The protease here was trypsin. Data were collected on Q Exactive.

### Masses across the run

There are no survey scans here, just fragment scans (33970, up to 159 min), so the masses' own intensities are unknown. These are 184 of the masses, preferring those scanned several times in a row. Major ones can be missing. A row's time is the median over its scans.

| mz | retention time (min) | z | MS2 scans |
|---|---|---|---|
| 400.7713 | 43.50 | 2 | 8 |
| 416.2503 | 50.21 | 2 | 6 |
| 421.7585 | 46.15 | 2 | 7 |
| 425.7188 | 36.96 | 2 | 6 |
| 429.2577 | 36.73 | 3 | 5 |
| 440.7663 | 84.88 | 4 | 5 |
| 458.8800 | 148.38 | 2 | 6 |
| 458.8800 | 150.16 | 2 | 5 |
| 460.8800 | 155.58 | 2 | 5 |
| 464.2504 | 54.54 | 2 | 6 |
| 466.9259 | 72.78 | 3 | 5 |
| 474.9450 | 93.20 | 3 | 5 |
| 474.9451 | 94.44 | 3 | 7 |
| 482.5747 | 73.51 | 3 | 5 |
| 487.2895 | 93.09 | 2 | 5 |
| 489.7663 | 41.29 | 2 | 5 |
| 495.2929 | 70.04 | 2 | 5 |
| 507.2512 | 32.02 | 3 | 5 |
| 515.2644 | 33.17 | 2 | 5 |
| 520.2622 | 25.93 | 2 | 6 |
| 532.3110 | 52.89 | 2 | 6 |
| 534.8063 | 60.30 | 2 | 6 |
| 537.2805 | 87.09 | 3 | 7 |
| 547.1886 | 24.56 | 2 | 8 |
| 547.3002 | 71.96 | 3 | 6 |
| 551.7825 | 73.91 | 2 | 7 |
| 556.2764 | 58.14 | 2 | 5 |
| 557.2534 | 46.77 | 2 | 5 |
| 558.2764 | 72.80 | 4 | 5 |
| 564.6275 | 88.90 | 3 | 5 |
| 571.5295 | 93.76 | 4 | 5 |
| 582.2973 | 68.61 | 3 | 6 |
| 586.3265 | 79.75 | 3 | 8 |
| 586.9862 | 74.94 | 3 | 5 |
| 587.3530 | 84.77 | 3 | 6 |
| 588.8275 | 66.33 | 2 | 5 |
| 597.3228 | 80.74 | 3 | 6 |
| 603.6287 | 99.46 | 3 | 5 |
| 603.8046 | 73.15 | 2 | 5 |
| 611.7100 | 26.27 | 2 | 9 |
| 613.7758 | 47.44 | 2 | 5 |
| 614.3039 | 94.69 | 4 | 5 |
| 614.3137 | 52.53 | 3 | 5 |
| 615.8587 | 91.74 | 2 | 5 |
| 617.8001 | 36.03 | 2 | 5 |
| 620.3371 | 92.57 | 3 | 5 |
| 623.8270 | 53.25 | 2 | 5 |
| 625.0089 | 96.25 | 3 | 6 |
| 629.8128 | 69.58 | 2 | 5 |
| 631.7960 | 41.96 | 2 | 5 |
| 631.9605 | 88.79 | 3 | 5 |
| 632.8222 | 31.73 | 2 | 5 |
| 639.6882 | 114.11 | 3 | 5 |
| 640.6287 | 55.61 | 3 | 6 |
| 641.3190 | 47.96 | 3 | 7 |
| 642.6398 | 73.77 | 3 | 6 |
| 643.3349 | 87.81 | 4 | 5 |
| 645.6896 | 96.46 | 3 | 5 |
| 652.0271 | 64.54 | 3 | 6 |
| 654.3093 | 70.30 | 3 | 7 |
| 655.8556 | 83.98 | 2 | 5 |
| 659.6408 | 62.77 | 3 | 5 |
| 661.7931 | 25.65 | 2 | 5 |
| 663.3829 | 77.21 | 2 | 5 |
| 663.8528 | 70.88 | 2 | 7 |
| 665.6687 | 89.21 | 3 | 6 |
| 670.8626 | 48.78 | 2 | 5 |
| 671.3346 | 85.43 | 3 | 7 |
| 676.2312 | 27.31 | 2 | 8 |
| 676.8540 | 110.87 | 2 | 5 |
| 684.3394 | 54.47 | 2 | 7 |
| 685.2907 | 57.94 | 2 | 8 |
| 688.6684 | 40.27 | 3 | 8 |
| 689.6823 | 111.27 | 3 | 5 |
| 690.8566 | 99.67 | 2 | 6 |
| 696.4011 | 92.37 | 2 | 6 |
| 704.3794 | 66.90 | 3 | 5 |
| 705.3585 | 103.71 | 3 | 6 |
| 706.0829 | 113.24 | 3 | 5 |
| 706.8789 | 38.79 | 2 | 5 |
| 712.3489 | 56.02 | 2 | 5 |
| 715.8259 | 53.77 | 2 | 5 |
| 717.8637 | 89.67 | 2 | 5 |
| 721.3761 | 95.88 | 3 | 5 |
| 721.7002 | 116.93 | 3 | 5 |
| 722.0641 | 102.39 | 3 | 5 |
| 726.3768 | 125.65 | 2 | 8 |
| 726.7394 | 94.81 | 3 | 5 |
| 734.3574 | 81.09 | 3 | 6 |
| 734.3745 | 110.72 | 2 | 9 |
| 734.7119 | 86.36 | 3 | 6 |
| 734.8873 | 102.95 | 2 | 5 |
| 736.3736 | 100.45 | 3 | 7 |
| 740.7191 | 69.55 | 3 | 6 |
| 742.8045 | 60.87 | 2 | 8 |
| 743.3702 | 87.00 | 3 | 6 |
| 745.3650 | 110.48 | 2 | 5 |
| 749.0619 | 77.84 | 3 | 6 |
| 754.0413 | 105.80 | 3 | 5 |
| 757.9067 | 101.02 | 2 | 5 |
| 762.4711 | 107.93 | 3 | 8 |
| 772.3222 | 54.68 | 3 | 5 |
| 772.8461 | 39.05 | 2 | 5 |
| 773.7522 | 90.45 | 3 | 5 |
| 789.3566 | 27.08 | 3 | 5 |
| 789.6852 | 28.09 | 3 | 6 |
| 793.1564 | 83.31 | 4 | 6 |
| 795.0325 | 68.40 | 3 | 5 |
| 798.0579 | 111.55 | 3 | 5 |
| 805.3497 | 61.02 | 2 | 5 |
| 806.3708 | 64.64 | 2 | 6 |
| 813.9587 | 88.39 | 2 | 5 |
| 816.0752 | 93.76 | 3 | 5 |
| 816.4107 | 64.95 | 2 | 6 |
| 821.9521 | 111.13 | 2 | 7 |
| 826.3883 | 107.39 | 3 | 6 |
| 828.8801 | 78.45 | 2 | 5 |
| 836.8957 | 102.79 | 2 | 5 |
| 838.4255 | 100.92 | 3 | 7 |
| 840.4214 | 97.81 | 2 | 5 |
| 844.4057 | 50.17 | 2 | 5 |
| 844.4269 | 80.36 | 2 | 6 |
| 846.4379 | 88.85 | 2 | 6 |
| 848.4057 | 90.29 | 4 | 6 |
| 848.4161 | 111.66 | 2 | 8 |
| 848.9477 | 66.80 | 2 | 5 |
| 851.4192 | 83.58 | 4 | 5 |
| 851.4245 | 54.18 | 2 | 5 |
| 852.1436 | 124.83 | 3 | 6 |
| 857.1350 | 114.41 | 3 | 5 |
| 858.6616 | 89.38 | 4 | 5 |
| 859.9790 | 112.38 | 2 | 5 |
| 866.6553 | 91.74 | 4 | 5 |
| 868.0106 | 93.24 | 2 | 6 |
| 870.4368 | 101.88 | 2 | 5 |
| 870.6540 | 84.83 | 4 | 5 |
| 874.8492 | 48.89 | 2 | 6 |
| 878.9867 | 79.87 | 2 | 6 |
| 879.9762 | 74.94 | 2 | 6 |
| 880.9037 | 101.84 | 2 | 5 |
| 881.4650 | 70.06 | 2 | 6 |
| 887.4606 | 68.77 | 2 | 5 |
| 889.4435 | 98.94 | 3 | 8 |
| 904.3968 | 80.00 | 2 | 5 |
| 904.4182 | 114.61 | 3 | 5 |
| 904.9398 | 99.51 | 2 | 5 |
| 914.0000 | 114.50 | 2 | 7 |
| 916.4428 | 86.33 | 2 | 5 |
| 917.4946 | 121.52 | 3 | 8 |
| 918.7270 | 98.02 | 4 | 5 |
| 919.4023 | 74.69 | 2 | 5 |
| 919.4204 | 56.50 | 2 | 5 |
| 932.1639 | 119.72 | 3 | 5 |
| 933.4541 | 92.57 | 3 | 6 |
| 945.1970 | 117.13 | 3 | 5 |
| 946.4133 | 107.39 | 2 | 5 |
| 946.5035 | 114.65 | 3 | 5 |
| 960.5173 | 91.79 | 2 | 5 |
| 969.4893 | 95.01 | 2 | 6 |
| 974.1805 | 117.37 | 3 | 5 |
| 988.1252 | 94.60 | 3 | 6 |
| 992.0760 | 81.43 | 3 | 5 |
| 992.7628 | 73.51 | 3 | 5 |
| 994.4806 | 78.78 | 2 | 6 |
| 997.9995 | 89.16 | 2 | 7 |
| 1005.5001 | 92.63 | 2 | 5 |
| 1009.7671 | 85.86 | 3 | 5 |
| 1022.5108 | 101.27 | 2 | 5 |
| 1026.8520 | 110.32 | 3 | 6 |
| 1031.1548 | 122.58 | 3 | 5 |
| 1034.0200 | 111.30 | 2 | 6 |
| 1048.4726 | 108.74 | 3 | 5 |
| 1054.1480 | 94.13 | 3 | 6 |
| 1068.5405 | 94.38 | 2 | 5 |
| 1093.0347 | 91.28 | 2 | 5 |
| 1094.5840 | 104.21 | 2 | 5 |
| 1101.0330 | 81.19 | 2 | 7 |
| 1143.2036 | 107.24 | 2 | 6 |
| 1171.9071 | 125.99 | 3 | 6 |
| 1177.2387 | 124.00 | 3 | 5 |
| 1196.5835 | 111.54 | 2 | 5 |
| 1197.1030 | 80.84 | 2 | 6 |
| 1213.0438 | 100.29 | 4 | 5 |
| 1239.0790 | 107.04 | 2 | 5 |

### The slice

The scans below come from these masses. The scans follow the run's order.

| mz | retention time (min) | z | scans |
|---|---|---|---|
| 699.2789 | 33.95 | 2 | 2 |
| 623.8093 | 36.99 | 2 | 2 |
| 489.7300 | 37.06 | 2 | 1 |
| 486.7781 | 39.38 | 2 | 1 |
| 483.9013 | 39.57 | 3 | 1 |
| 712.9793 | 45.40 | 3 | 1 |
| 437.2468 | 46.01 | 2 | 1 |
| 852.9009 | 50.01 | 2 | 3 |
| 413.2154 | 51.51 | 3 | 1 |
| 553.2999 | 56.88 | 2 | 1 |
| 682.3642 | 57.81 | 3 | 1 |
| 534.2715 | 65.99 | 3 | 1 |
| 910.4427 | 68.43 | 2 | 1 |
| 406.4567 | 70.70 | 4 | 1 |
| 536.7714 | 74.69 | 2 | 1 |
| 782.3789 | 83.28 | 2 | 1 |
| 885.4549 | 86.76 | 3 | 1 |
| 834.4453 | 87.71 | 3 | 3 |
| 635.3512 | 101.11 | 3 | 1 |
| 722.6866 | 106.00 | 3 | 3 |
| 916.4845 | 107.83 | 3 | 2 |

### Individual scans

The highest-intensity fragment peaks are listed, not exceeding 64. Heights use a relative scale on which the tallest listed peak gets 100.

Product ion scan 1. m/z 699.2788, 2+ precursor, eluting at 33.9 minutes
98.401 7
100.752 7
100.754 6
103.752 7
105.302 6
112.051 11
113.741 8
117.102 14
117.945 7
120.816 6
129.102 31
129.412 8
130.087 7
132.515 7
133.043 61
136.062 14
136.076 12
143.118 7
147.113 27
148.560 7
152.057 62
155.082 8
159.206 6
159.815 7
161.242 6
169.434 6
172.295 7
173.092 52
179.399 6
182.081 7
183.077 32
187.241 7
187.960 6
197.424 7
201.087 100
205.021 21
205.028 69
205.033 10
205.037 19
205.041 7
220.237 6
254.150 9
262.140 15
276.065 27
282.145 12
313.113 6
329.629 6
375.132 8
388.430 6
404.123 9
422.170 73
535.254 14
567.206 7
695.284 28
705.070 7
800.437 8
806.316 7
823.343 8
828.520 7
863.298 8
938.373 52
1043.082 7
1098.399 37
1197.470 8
Putative peptide: EAVC(cam)DQC(cam)IC(cam)DK - near certain, 99%
Interpreted peaks: 147.113: y1, 262.140: y2, 422.170: y3, 535.254: y4, 695.284: y5, 823.343: y6, 938.373: y7, 1098.399: y8, 1197.470: y9, 201.087: b2, 863.298: b7, 129.102: y1-H2O, 130.087: y1-NH3, 806.316: y6-NH3, 183.077: b2-H2O, 282.145: b3-H2O, 173.092: a2, 276.065: int(C(cam)D), 375.132: int(VC(cam)D), 404.123: int(C(cam)DQ), 133.043: imm(C(cam))

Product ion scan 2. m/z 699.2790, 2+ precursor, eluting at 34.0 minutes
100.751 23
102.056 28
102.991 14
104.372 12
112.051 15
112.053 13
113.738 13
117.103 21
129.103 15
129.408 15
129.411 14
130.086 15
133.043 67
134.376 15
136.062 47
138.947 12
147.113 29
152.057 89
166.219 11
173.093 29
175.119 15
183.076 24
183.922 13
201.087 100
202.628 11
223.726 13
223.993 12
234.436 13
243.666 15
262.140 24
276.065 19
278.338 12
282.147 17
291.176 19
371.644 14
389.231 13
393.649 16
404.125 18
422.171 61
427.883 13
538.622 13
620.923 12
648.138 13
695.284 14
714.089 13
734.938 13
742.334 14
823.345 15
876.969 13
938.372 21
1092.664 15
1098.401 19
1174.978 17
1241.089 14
Same precursor as scan 1 and at about the same time. The peaks in common include that scan's b2, y1, y2, y3, y5, y6, y7 and y8.
Putative peptide: EAVC(cam)DQC(cam)IC(cam)DK - near certain, 99%
Interpreted peaks: 147.113: y1, 262.140: y2, 422.171: y3, 695.284: y5, 823.345: y6, 938.372: y7, 1098.401: y8, 201.087: b2, 129.103: y1-H2O, 130.086: y1-NH3, 183.076: b2-H2O, 282.147: b3-H2O, 102.056: a1, 173.093: a2, 404.125: int(C(cam)DQ), 133.043: imm(C(cam))

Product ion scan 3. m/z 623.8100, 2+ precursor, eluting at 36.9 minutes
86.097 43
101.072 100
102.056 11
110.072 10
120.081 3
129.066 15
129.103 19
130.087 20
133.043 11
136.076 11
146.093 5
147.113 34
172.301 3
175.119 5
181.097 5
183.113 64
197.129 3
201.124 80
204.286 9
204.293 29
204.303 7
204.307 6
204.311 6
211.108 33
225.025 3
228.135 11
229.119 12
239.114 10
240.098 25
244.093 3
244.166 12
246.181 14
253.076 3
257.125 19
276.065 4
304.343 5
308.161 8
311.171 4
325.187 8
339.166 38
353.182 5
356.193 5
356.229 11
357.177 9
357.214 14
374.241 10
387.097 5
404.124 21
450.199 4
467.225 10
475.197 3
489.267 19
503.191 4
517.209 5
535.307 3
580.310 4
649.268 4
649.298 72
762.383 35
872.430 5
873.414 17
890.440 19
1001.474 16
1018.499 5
Putative peptide: EVQQIC(cam)DQVK - near certain, 99%
Interpreted peaks: 147.113: y1, 246.181: y2, 374.241: y3, 489.267: y4, 649.298: y5, 762.383: y6, 890.440: y7, 1018.499: y8, 229.119: b2, 357.177: b3, 129.103: y1-H2O, 130.087: y1-NH3, 356.229: y3-H2O, 357.214: y3-NH3, 872.430: y7-H2O, 873.414: y7-NH3, 1001.474: y8-NH3, 211.108: b2-H2O, 339.166: b3-H2O, 467.225: b4-H2O, 580.310: b5-H2O, 102.056: a1, 201.124: a2, 228.135: int(VQ), 244.093: int(DQ), 257.125: int(QQ), 276.065: int(C(cam)D), 356.193: int(VQQ), 404.124: int(C(cam)DQ), 503.191: int(C(cam)DQV), 517.209: int(QIC(cam)D), 86.097: imm(L/I), 101.072: imm(Q), 133.043: imm(C(cam))

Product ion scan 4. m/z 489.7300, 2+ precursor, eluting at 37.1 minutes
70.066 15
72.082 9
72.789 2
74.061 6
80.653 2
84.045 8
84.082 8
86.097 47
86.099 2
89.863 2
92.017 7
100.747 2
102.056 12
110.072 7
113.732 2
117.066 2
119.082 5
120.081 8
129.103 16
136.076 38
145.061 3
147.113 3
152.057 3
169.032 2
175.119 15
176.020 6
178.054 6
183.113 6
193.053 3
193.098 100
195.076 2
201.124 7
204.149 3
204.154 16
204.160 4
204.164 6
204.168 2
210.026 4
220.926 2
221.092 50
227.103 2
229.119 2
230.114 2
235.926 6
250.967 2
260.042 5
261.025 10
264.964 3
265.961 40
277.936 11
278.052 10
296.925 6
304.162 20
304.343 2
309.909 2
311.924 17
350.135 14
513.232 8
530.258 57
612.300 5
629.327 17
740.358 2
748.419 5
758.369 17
Putative peptide: GYEVPEER - near certain, 98%
Interpreted peaks: 175.119: y1, 304.162: y2, 530.258: y4, 629.327: y5, 758.369: y6, 221.092: b2, 350.135: b3, 513.232: y4-NH3, 612.300: y5-NH3, 740.358: y6-H2O, 193.098: a2, 201.124: int(EV-CO), 227.103: int(PE), 229.119: int(EV), 70.066: imm(P), 72.082: imm(V), 84.045: imm(E-H2O), 102.056: imm(E), 136.076: imm(Y)

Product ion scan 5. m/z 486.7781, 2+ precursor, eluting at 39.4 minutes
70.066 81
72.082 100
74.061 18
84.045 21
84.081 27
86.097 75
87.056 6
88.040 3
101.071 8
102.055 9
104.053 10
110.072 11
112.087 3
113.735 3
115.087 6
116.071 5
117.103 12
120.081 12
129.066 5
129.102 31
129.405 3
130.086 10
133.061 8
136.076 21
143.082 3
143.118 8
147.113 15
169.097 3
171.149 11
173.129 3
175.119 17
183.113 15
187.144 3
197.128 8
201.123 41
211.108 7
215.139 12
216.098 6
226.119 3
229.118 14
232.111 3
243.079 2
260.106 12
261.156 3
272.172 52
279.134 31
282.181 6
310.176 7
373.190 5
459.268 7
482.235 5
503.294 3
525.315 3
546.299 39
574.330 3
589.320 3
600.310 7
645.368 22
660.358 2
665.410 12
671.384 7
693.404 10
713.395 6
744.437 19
Putative peptide: EVVVSVNAR - very likely, 85%; alternatively other - long shot, 15%
Interpreted peaks: 175.119: y1, 459.268: y4, 546.299: y5, 645.368: y6, 744.437: y7, 229.118: b2, 211.108: b2-H2O, 310.176: b3-H2O, 102.055: a1, 201.123: a2, 72.082: imm(V), 84.045: imm(E-H2O), 87.056: imm(N), 112.087: imm(R-NH3)

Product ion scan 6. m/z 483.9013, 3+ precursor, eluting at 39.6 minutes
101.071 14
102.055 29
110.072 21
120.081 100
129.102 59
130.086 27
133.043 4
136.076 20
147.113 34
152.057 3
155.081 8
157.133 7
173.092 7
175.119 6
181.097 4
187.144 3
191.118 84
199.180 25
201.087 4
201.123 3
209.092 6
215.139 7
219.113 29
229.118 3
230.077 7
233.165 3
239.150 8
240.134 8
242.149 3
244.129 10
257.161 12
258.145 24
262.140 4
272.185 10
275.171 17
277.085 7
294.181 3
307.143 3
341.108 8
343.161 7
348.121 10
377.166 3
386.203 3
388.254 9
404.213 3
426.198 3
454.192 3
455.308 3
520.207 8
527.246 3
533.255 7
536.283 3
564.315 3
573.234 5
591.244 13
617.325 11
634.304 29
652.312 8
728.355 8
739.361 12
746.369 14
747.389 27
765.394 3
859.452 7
Putative peptide: DKM(ox)EALENDLQK - near certain, 99%
Interpreted peaks: 147.113: y1, 275.171: y2, 388.254: y3, 617.325: y5, 746.369: y6, 859.452: y7, 244.129: b2, 520.207: b4, 591.244: b5, 129.102: y1-H2O, 130.086: y1-NH3, 257.161: y2-H2O, 258.145: y2-NH3, 728.355: y6-H2O, 527.246: b5-CH4SO, 573.234: b5-H2O, 343.161: int(NDL), 348.121: int(M(ox)EA), 101.071: imm(Q), 102.055: imm(E)

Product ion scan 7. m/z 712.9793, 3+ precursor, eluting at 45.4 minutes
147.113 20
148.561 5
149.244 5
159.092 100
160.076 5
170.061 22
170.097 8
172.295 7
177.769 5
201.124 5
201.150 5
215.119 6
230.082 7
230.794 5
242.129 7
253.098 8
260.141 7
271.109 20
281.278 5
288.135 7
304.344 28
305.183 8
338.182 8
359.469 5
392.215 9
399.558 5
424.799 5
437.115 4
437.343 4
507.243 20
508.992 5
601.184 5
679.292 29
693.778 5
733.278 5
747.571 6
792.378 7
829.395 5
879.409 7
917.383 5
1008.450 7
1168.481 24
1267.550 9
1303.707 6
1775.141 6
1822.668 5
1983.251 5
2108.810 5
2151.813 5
Putative peptide: WTQESTHVC(cam)ESLGDDSSAK - near certain, 99%
Interpreted peaks: 147.113: y1, 305.183: y3, 392.215: y4, 507.243: y5, 679.292: y7, 792.378: y8, 879.409: y9, 1008.450: y10, 1168.481: y11, 1267.550: y12, 288.135: b2, 201.124: y2-NH3, 260.141: a2, 338.182: int(THV), 159.092: imm(W)

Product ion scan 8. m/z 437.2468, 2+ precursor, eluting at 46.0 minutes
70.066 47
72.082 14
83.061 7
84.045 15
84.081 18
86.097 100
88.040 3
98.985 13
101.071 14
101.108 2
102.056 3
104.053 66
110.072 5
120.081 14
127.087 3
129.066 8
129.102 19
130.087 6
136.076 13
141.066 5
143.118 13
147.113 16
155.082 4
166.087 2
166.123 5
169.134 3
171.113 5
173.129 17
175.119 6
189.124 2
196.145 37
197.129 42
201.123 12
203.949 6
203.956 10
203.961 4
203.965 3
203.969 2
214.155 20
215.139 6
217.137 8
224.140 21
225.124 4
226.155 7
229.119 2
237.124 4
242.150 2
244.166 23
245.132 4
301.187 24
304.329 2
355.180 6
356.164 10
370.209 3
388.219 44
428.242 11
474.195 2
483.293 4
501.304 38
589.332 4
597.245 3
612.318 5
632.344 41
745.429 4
Putative peptide: QLMLSGPK - near certain, 99%
Interpreted peaks: 147.113: y1, 244.166: y2, 301.187: y3, 388.219: y4, 501.304: y5, 632.344: y6, 745.429: y7, 242.150: b2, 129.102: y1-H2O, 130.087: y1-NH3, 226.155: y2-H2O, 370.209: y4-H2O, 483.293: y5-H2O, 224.140: b2-H2O, 225.124: b2-NH3, 355.180: b3-H2O, 356.164: b3-NH3, 612.318: b6-H2O, 101.071: a1, 214.155: a2, 428.242: prec-H2O++, 127.087: int(GP-CO), 155.082: int(GP), 173.129: int(LS-CO), 201.123: int(LS), 217.137: int(LM-CO), 245.132: int(LM), 70.066: imm(P), 84.045: imm(Q-NH3), 84.081: imm(K-NH3), 86.097: imm(L/I), 101.108: imm(K), 104.053: imm(M)

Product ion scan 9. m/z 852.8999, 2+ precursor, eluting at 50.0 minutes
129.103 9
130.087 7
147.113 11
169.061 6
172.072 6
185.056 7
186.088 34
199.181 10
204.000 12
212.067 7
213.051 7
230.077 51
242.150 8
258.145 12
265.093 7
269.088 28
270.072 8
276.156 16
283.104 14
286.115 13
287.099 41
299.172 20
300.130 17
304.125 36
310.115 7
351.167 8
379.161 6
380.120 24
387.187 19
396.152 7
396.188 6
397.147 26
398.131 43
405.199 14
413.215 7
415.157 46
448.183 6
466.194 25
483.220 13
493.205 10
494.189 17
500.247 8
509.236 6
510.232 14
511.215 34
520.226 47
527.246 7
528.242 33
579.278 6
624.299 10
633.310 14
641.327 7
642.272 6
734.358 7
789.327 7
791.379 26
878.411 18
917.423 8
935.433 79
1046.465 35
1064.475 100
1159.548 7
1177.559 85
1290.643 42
Putative peptide: DNGQLIEGSGTIDEEK - near certain, 99%
Interpreted peaks: 147.113: y1, 276.156: y2, 405.199: y3, 520.226: y4, 633.310: y5, 734.358: y6, 791.379: y7, 878.411: y8, 935.433: y9, 1064.475: y10, 1177.559: y11, 1290.643: y12, 230.077: b2, 287.099: b3, 415.157: b4, 528.242: b5, 641.327: b6, 129.103: y1-H2O, 130.087: y1-NH3, 258.145: y2-H2O, 387.187: y3-H2O, 917.423: y9-H2O, 1046.465: y10-H2O, 1159.548: y11-H2O, 212.067: b2-H2O, 213.051: b2-NH3, 269.088: b3-H2O, 270.072: b3-NH3, 397.147: b4-H2O, 398.131: b4-NH3, 510.232: b5-H2O, 511.215: b5-NH3, 624.299: b6-NH3, 500.247: a5, 172.072: int(NG), 186.088: int(GQ), 242.150: int(QL), 299.172: int(GQL), 300.130: int(NGQ), 413.215: int(NGQL)

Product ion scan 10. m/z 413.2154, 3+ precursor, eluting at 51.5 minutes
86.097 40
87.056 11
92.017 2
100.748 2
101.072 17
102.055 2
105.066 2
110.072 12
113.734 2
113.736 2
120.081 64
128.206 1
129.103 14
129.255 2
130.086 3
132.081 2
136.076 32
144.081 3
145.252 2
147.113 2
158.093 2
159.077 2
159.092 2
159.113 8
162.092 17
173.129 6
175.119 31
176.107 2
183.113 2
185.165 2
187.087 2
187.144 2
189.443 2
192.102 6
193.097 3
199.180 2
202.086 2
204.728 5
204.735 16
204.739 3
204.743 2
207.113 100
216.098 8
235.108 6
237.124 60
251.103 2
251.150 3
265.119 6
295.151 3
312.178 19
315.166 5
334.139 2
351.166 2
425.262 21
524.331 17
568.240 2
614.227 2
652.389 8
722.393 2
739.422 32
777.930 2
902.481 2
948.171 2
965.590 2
Putative peptide: SFTYSQVIHR - near certain, 99%
Interpreted peaks: 175.119: y1, 312.178: y2, 425.262: y3, 524.331: y4, 652.389: y5, 739.422: y6, 902.481: y7, 235.108: b2, 158.093: y1-NH3, 295.151: y2-NH3, 722.393: y6-NH3, 568.240: b5-H2O, 207.113: a2, 216.098: int(SQ), 237.124: int(TY-CO), 251.103: int(YS), 251.150: int(IH), 265.119: int(TY), 315.166: int(SQV), 86.097: imm(L/I), 101.072: imm(Q), 110.072: imm(H), 120.081: imm(F), 136.076: imm(Y)

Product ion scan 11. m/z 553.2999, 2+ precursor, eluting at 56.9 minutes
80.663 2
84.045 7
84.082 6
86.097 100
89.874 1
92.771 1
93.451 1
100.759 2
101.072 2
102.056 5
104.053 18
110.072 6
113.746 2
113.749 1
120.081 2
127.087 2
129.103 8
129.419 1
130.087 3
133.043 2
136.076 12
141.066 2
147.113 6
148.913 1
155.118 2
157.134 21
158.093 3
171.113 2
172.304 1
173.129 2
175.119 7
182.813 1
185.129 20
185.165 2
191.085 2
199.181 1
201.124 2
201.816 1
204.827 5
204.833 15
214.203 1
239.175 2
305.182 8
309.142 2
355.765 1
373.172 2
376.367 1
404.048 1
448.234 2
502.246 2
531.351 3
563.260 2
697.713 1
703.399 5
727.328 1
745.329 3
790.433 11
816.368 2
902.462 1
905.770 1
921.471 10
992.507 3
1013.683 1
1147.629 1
Putative peptide: IAMSGDLISAK - near certain, 99%
Interpreted peaks: 147.113: y1, 305.182: y3, 531.351: y5, 703.399: y7, 790.433: y8, 921.471: y9, 992.507: y10, 185.129: b2, 129.103: y1-H2O, 130.087: y1-NH3, 201.124: y2-NH3, 157.134: a2, 373.172: int(SGDL), 84.082: imm(K-NH3), 86.097: imm(L/I), 104.053: imm(M)

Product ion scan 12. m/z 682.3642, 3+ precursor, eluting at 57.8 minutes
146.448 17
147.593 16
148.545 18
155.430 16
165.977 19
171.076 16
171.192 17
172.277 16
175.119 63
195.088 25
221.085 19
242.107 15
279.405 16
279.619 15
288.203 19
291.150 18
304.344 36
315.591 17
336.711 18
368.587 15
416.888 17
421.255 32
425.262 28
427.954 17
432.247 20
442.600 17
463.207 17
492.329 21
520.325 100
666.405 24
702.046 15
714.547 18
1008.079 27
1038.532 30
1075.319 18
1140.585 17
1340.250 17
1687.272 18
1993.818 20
Putative peptide: HGLIVPSTTTDQELQHIR - very likely, 90%
Interpreted peaks: 175.119: y1, 288.203: y2, 425.262: y3, 666.405: y5, 1038.532: y8, 195.088: b2, 421.255: b4, 520.325: b5, 492.329: a5

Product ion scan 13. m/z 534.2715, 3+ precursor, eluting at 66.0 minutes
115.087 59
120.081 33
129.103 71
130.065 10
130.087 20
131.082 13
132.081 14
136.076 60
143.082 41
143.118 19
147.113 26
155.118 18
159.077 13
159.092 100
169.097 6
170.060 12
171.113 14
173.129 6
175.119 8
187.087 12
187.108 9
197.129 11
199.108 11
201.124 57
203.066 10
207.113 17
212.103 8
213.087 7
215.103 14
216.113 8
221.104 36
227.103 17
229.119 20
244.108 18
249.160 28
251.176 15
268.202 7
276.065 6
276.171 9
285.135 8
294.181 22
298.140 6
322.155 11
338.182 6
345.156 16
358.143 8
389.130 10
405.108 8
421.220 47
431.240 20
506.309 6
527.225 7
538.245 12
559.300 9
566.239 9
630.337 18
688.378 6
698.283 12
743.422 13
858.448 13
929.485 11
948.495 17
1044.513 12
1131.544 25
Putative peptide: AAVDLSDADLAQHFK - near certain, 99%
Interpreted peaks: 147.113: y1, 294.181: y2, 431.240: y3, 559.300: y4, 630.337: y5, 743.422: y6, 858.448: y7, 929.485: y8, 1044.513: y9, 1131.544: y10, 143.082: b2, 129.103: y1-H2O, 130.087: y1-NH3, 276.171: y2-H2O, 115.087: a2, 389.130: int(SDAD), 120.081: imm(F)

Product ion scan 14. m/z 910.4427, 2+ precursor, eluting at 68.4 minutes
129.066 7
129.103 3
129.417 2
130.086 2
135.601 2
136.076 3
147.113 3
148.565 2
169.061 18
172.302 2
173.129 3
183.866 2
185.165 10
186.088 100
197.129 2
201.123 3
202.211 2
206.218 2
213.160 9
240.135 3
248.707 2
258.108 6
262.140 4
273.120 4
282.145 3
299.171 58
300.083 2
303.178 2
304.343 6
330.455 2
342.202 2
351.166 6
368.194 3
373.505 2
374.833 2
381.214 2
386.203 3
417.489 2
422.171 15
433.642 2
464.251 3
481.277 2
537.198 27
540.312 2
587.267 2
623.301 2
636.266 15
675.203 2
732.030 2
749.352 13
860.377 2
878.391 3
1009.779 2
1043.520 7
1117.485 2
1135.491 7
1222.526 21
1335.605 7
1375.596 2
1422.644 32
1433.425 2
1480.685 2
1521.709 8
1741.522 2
Putative peptide: GQLVSLSEQELVDC(cam)DK - near certain, 99%
Interpreted peaks: 147.113: y1, 262.140: y2, 422.171: y3, 537.198: y4, 636.266: y5, 749.352: y6, 878.391: y7, 1135.491: y9, 1222.526: y10, 1335.605: y11, 1422.644: y12, 1521.709: y13, 186.088: b2, 299.171: b3, 129.103: y1-H2O, 130.086: y1-NH3, 860.377: y7-H2O, 1117.485: y9-H2O, 169.061: b2-NH3, 282.145: b3-NH3, 381.214: b4-NH3, 173.129: int(SL-CO), 185.165: int(LV-CO), 201.123: int(SL), 213.160: int(LV), 258.108: int(EQ), 342.202: int(ELV)

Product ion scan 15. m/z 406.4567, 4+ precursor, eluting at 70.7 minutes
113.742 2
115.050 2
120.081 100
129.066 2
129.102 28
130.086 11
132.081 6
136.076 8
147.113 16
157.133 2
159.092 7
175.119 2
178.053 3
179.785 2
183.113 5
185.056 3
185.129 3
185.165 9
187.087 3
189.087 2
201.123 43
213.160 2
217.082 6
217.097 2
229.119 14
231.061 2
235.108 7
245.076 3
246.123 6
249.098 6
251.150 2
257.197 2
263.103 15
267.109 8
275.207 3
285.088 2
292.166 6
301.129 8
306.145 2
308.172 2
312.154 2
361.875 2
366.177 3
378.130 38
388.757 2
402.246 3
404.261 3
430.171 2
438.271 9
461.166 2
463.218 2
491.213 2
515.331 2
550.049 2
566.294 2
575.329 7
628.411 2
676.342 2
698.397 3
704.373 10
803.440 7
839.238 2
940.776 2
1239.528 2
Putative peptide: FDDLTDLVEHYKK - near certain, 99%
Interpreted peaks: 147.113: y1, 275.207: y2, 438.271: y3, 575.329: y4, 704.373: y5, 803.440: y6, 263.103: b2, 378.130: b3, 491.213: b4, 129.102: y1-H2O, 130.086: y1-NH3, 257.197: y2-H2O, 235.108: a2, 463.218: a4, 185.165: int(LV-CO), 189.087: int(TD-CO), 201.123: int(DL-CO), 213.160: int(LV), 217.082: int(TD), 229.119: int(DL), 231.061: int(DD), 249.098: int(EH-H2O), 267.109: int(EH), 292.166: int(YK), 301.129: int(HY), 366.177: int(VEH), 430.171: int(EHY), 120.081: imm(F), 136.076: imm(Y)

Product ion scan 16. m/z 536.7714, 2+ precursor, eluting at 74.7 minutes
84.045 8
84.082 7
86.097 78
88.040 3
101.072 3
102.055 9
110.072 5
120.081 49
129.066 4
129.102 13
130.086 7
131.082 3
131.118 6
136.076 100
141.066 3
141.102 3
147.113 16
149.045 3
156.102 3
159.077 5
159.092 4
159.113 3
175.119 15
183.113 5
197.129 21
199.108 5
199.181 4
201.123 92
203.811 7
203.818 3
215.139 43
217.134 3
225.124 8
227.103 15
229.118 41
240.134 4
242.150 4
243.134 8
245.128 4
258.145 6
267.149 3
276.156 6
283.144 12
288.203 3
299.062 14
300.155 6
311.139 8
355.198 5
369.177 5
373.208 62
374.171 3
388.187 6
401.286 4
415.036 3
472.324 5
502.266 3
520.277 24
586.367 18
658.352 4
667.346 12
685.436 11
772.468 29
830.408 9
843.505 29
Putative peptide: ELYFFPEK - near certain, 99%
Interpreted peaks: 147.113: y1, 276.156: y2, 373.208: y3, 520.277: y4, 667.346: y5, 830.408: y6, 243.134: b2, 129.102: y1-H2O, 130.086: y1-NH3, 258.145: y2-H2O, 355.198: y3-H2O, 502.266: y4-H2O, 225.124: b2-H2O, 388.187: b3-H2O, 102.055: a1, 215.139: a2, 199.108: int(PE-CO), 217.134: int(FP-CO), 227.103: int(PE), 245.128: int(FP), 283.144: int(YF-CO), 311.139: int(YF), 374.171: int(FPE), 84.045: imm(E-H2O), 84.082: imm(K-NH3), 86.097: imm(L/I), 120.081: imm(F), 136.076: imm(Y)
Apparently also in the isolation window: DLASVNALLR (2+), giving 175.119: y1, 229.118: b2, 288.203: y2, 300.155: b3, 401.286: y3, 472.324: y4, 586.367: y5, 685.436: y6, 772.468: y7, 843.505: y8

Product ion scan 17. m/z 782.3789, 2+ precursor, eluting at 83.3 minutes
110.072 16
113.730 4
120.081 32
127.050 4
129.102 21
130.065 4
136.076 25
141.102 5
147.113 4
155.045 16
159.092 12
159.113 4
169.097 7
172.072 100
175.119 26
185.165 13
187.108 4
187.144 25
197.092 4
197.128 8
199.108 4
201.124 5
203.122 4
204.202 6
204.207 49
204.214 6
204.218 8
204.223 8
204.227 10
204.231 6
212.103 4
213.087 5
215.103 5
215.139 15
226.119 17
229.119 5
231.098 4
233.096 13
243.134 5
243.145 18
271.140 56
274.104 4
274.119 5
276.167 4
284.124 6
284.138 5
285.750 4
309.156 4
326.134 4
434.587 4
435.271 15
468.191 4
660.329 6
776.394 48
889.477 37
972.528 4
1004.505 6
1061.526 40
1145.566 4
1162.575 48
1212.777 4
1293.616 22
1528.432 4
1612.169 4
Putative peptide: GNVMTGDLPEDFLR - near certain, 99%
Interpreted peaks: 175.119: y1, 435.271: y3, 776.394: y6, 889.477: y7, 1004.505: y8, 1061.526: y9, 1162.575: y10, 1293.616: y11, 172.072: b2, 271.140: b3, 155.045: b2-NH3, 243.145: a3, 201.124: int(DL-CO), 229.119: int(DL), 233.096: int(MT), 274.104: int(TGD), 120.081: imm(F)

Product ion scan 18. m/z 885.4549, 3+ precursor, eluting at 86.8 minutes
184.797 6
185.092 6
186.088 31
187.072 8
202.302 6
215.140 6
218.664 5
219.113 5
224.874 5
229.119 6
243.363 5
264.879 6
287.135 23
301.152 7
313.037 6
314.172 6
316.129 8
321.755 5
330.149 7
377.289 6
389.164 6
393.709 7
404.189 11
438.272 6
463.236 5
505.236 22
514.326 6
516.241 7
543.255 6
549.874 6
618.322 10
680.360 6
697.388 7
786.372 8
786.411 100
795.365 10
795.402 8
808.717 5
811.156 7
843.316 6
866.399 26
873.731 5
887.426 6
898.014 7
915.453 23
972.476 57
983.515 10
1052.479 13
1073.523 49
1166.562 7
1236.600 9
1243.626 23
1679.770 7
Putative peptide: NATPTTNLGLPTMVGITGEPALTNDR - very likely, 90%
Interpreted peaks: 404.189: y3, 505.236: y4, 618.322: y5, 786.411: y7, 393.709: y7++, 915.453: y8, 972.476: y9, 1073.523: y10, 1243.626: y12, 186.088: b2, 287.135: b3, 983.515: b10, 301.152: y5-NH3++, 795.402: b8-H2O, 187.072: int(GE), 215.140: int(IT), 330.149: int(PTM)

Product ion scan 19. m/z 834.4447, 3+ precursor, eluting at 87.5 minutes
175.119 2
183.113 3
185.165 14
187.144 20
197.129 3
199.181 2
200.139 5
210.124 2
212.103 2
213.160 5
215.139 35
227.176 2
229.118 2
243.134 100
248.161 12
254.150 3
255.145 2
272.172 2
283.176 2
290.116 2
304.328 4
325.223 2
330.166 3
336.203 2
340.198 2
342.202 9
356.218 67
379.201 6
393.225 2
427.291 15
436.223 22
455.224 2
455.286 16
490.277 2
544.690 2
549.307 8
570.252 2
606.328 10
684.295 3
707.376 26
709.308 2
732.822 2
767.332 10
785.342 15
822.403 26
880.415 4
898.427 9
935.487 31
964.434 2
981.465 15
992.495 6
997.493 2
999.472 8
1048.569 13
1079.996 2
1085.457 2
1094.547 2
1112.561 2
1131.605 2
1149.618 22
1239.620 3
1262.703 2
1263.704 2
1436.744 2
Putative peptide: IELVPNKDDNTLTILDTGIGMTK - near certain, 99%
Interpreted peaks: 248.161: y2, 379.201: y3, 436.223: y4, 549.307: y5, 606.328: y6, 707.376: y7, 822.403: y8, 935.487: y9, 1048.569: y10, 1149.618: y11, 1262.703: y12, 243.134: b2, 356.218: b3, 455.286: b4, 1239.620: b11, 1131.605: y11-H2O, 215.139: a2, 427.291: a4, 185.165: int(LV-CO), 197.129: int(VP), 199.181: int(IL-CO), 212.103: int(PN), 213.160: int(LV), 227.176: int(IL), 229.118: int(LD), 290.116: int(GMT), 330.166: int(LDT), 340.198: int(PNK), 342.202: int(ELV), 455.224: int(PNKD), 570.252: int(PNKDD), 684.295: int(PNKDDN), 1263.704: y12 isotope

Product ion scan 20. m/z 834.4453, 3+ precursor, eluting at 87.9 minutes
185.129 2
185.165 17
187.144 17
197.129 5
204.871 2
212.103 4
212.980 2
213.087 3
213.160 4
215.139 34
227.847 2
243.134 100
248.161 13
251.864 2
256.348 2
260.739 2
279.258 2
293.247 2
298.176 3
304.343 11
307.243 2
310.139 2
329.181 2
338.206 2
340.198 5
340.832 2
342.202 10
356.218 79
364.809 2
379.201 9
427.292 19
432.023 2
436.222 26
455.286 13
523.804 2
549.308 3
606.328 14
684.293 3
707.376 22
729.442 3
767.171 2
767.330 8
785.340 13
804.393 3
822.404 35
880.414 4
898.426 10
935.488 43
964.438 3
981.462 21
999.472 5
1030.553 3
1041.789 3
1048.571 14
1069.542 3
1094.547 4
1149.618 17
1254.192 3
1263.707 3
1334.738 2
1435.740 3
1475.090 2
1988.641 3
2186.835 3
The same precursor as scan 19 and at about the same time. Shared peaks include scan 19's y4, y5, y6, y7, y8, y9, y10 and y11.
Putative peptide: IELVPNKDDNTLTILDTGIGMTK - near certain, 99%
Interpreted peaks: 248.161: y2, 379.201: y3, 436.222: y4, 549.308: y5, 606.328: y6, 707.376: y7, 822.404: y8, 935.488: y9, 1048.571: y10, 1149.618: y11, 243.134: b2, 356.218: b3, 455.286: b4, 804.393: y8-H2O, 1030.553: y10-H2O, 338.206: b3-H2O, 1435.740: b13-H2O, 215.139: a2, 427.292: a4, 185.165: int(LV-CO), 197.129: int(VP), 212.103: int(PN), 213.160: int(LV), 329.181: int(NTL), 340.198: int(PNK), 342.202: int(ELV), 684.293: int(PNKDDN)

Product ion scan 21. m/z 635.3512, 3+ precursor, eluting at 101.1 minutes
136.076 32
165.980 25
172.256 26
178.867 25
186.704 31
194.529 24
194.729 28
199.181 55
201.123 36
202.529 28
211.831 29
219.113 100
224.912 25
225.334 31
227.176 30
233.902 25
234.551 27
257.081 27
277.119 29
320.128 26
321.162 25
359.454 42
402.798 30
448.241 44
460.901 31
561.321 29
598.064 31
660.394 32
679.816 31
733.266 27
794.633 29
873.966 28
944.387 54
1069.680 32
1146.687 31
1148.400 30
Putative peptide: ILVGTNAGEIFEVLATEK - toss-up, 60%; alternatively other - toss-up, 40%
Interpreted peaks: 448.241: y4, 561.321: y5, 660.394: y6, 227.176: b2, 199.181: a2

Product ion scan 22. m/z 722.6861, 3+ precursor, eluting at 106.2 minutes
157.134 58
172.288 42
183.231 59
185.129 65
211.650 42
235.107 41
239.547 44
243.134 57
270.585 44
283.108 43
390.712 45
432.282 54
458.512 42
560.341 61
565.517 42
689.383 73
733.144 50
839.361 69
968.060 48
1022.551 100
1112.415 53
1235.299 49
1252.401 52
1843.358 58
Putative peptide: YSDQTIMYAAGYLEGALTAK - very likely, 85%; alternatively other - long shot, 15%
Interpreted peaks: 432.282: y4, 560.341: y6, 689.383: y7, 1022.551: y10, 839.361: b7

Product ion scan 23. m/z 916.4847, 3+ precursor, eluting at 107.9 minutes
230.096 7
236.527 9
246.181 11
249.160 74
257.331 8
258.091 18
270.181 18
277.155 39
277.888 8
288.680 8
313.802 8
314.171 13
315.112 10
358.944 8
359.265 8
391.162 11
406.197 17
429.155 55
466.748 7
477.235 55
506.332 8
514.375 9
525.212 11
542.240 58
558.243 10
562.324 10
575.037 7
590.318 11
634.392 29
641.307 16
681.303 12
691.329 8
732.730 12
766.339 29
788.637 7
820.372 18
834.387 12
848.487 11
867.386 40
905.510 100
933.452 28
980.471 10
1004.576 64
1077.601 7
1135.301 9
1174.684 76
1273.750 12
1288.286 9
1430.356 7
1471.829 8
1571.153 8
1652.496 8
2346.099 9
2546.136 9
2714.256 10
Putative peptide: YIEAIEDVPC(cam)GNIVGLVGVDQFLVK - near certain, 99%
Interpreted peaks: 246.181: y2, 359.265: y3, 506.332: y4, 634.392: y5, 848.487: y7, 905.510: y8, 1004.576: y9, 1174.684: y11, 1273.750: y12, 277.155: b2, 406.197: b3, 477.235: b4, 590.318: b5, 834.387: b7, 933.452: b8, 249.160: a2, 562.324: a5, 230.096: int(PC(cam)-CO), 258.091: int(PC(cam)), 270.181: int(IVG), 314.171: int(IEA), 315.112: int(PC(cam)G), 391.162: int(DQF), 429.155: int(PC(cam)GN), 542.240: int(PC(cam)GNI), 641.307: int(PC(cam)GNIV)

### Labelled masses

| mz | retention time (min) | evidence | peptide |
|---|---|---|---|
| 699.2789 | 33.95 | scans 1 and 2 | EAVC(cam)DQC(cam)IC(cam)DK |
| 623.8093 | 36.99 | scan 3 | EVQQIC(cam)DQVK |
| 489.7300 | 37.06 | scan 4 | GYEVPEER |
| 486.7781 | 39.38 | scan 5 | EVVVSVNAR |
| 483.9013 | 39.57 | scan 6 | DKM(ox)EALENDLQK |
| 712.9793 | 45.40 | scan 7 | WTQESTHVC(cam)ESLGDDSSAK |
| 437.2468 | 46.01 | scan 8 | QLMLSGPK |
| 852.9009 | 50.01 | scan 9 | DNGQLIEGSGTIDEEK |
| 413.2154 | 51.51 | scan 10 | SFTYSQVIHR |
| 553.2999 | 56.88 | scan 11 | IAMSGDLISAK |
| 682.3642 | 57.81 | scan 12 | HGLIVPSTTTDQELQHIR |
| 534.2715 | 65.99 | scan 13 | AAVDLSDADLAQHFK |
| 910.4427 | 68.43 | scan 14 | GQLVSLSEQELVDC(cam)DK |
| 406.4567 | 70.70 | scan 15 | FDDLTDLVEHYKK |
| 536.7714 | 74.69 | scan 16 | ELYFFPEK |
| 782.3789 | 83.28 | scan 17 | GNVMTGDLPEDFLR |
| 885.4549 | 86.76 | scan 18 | NATPTTNLGLPTMVGITGEPALTNDR |
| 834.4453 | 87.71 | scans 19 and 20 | IELVPNKDDNTLTILDTGIGMTK |
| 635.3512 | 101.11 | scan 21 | ILVGTNAGEIFEVLATEK (uncertain) |
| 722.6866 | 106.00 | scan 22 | YSDQTIMYAAGYLEGALTAK |
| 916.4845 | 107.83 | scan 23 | YIEAIEDVPC(cam)GNIVGLVGVDQFLVK |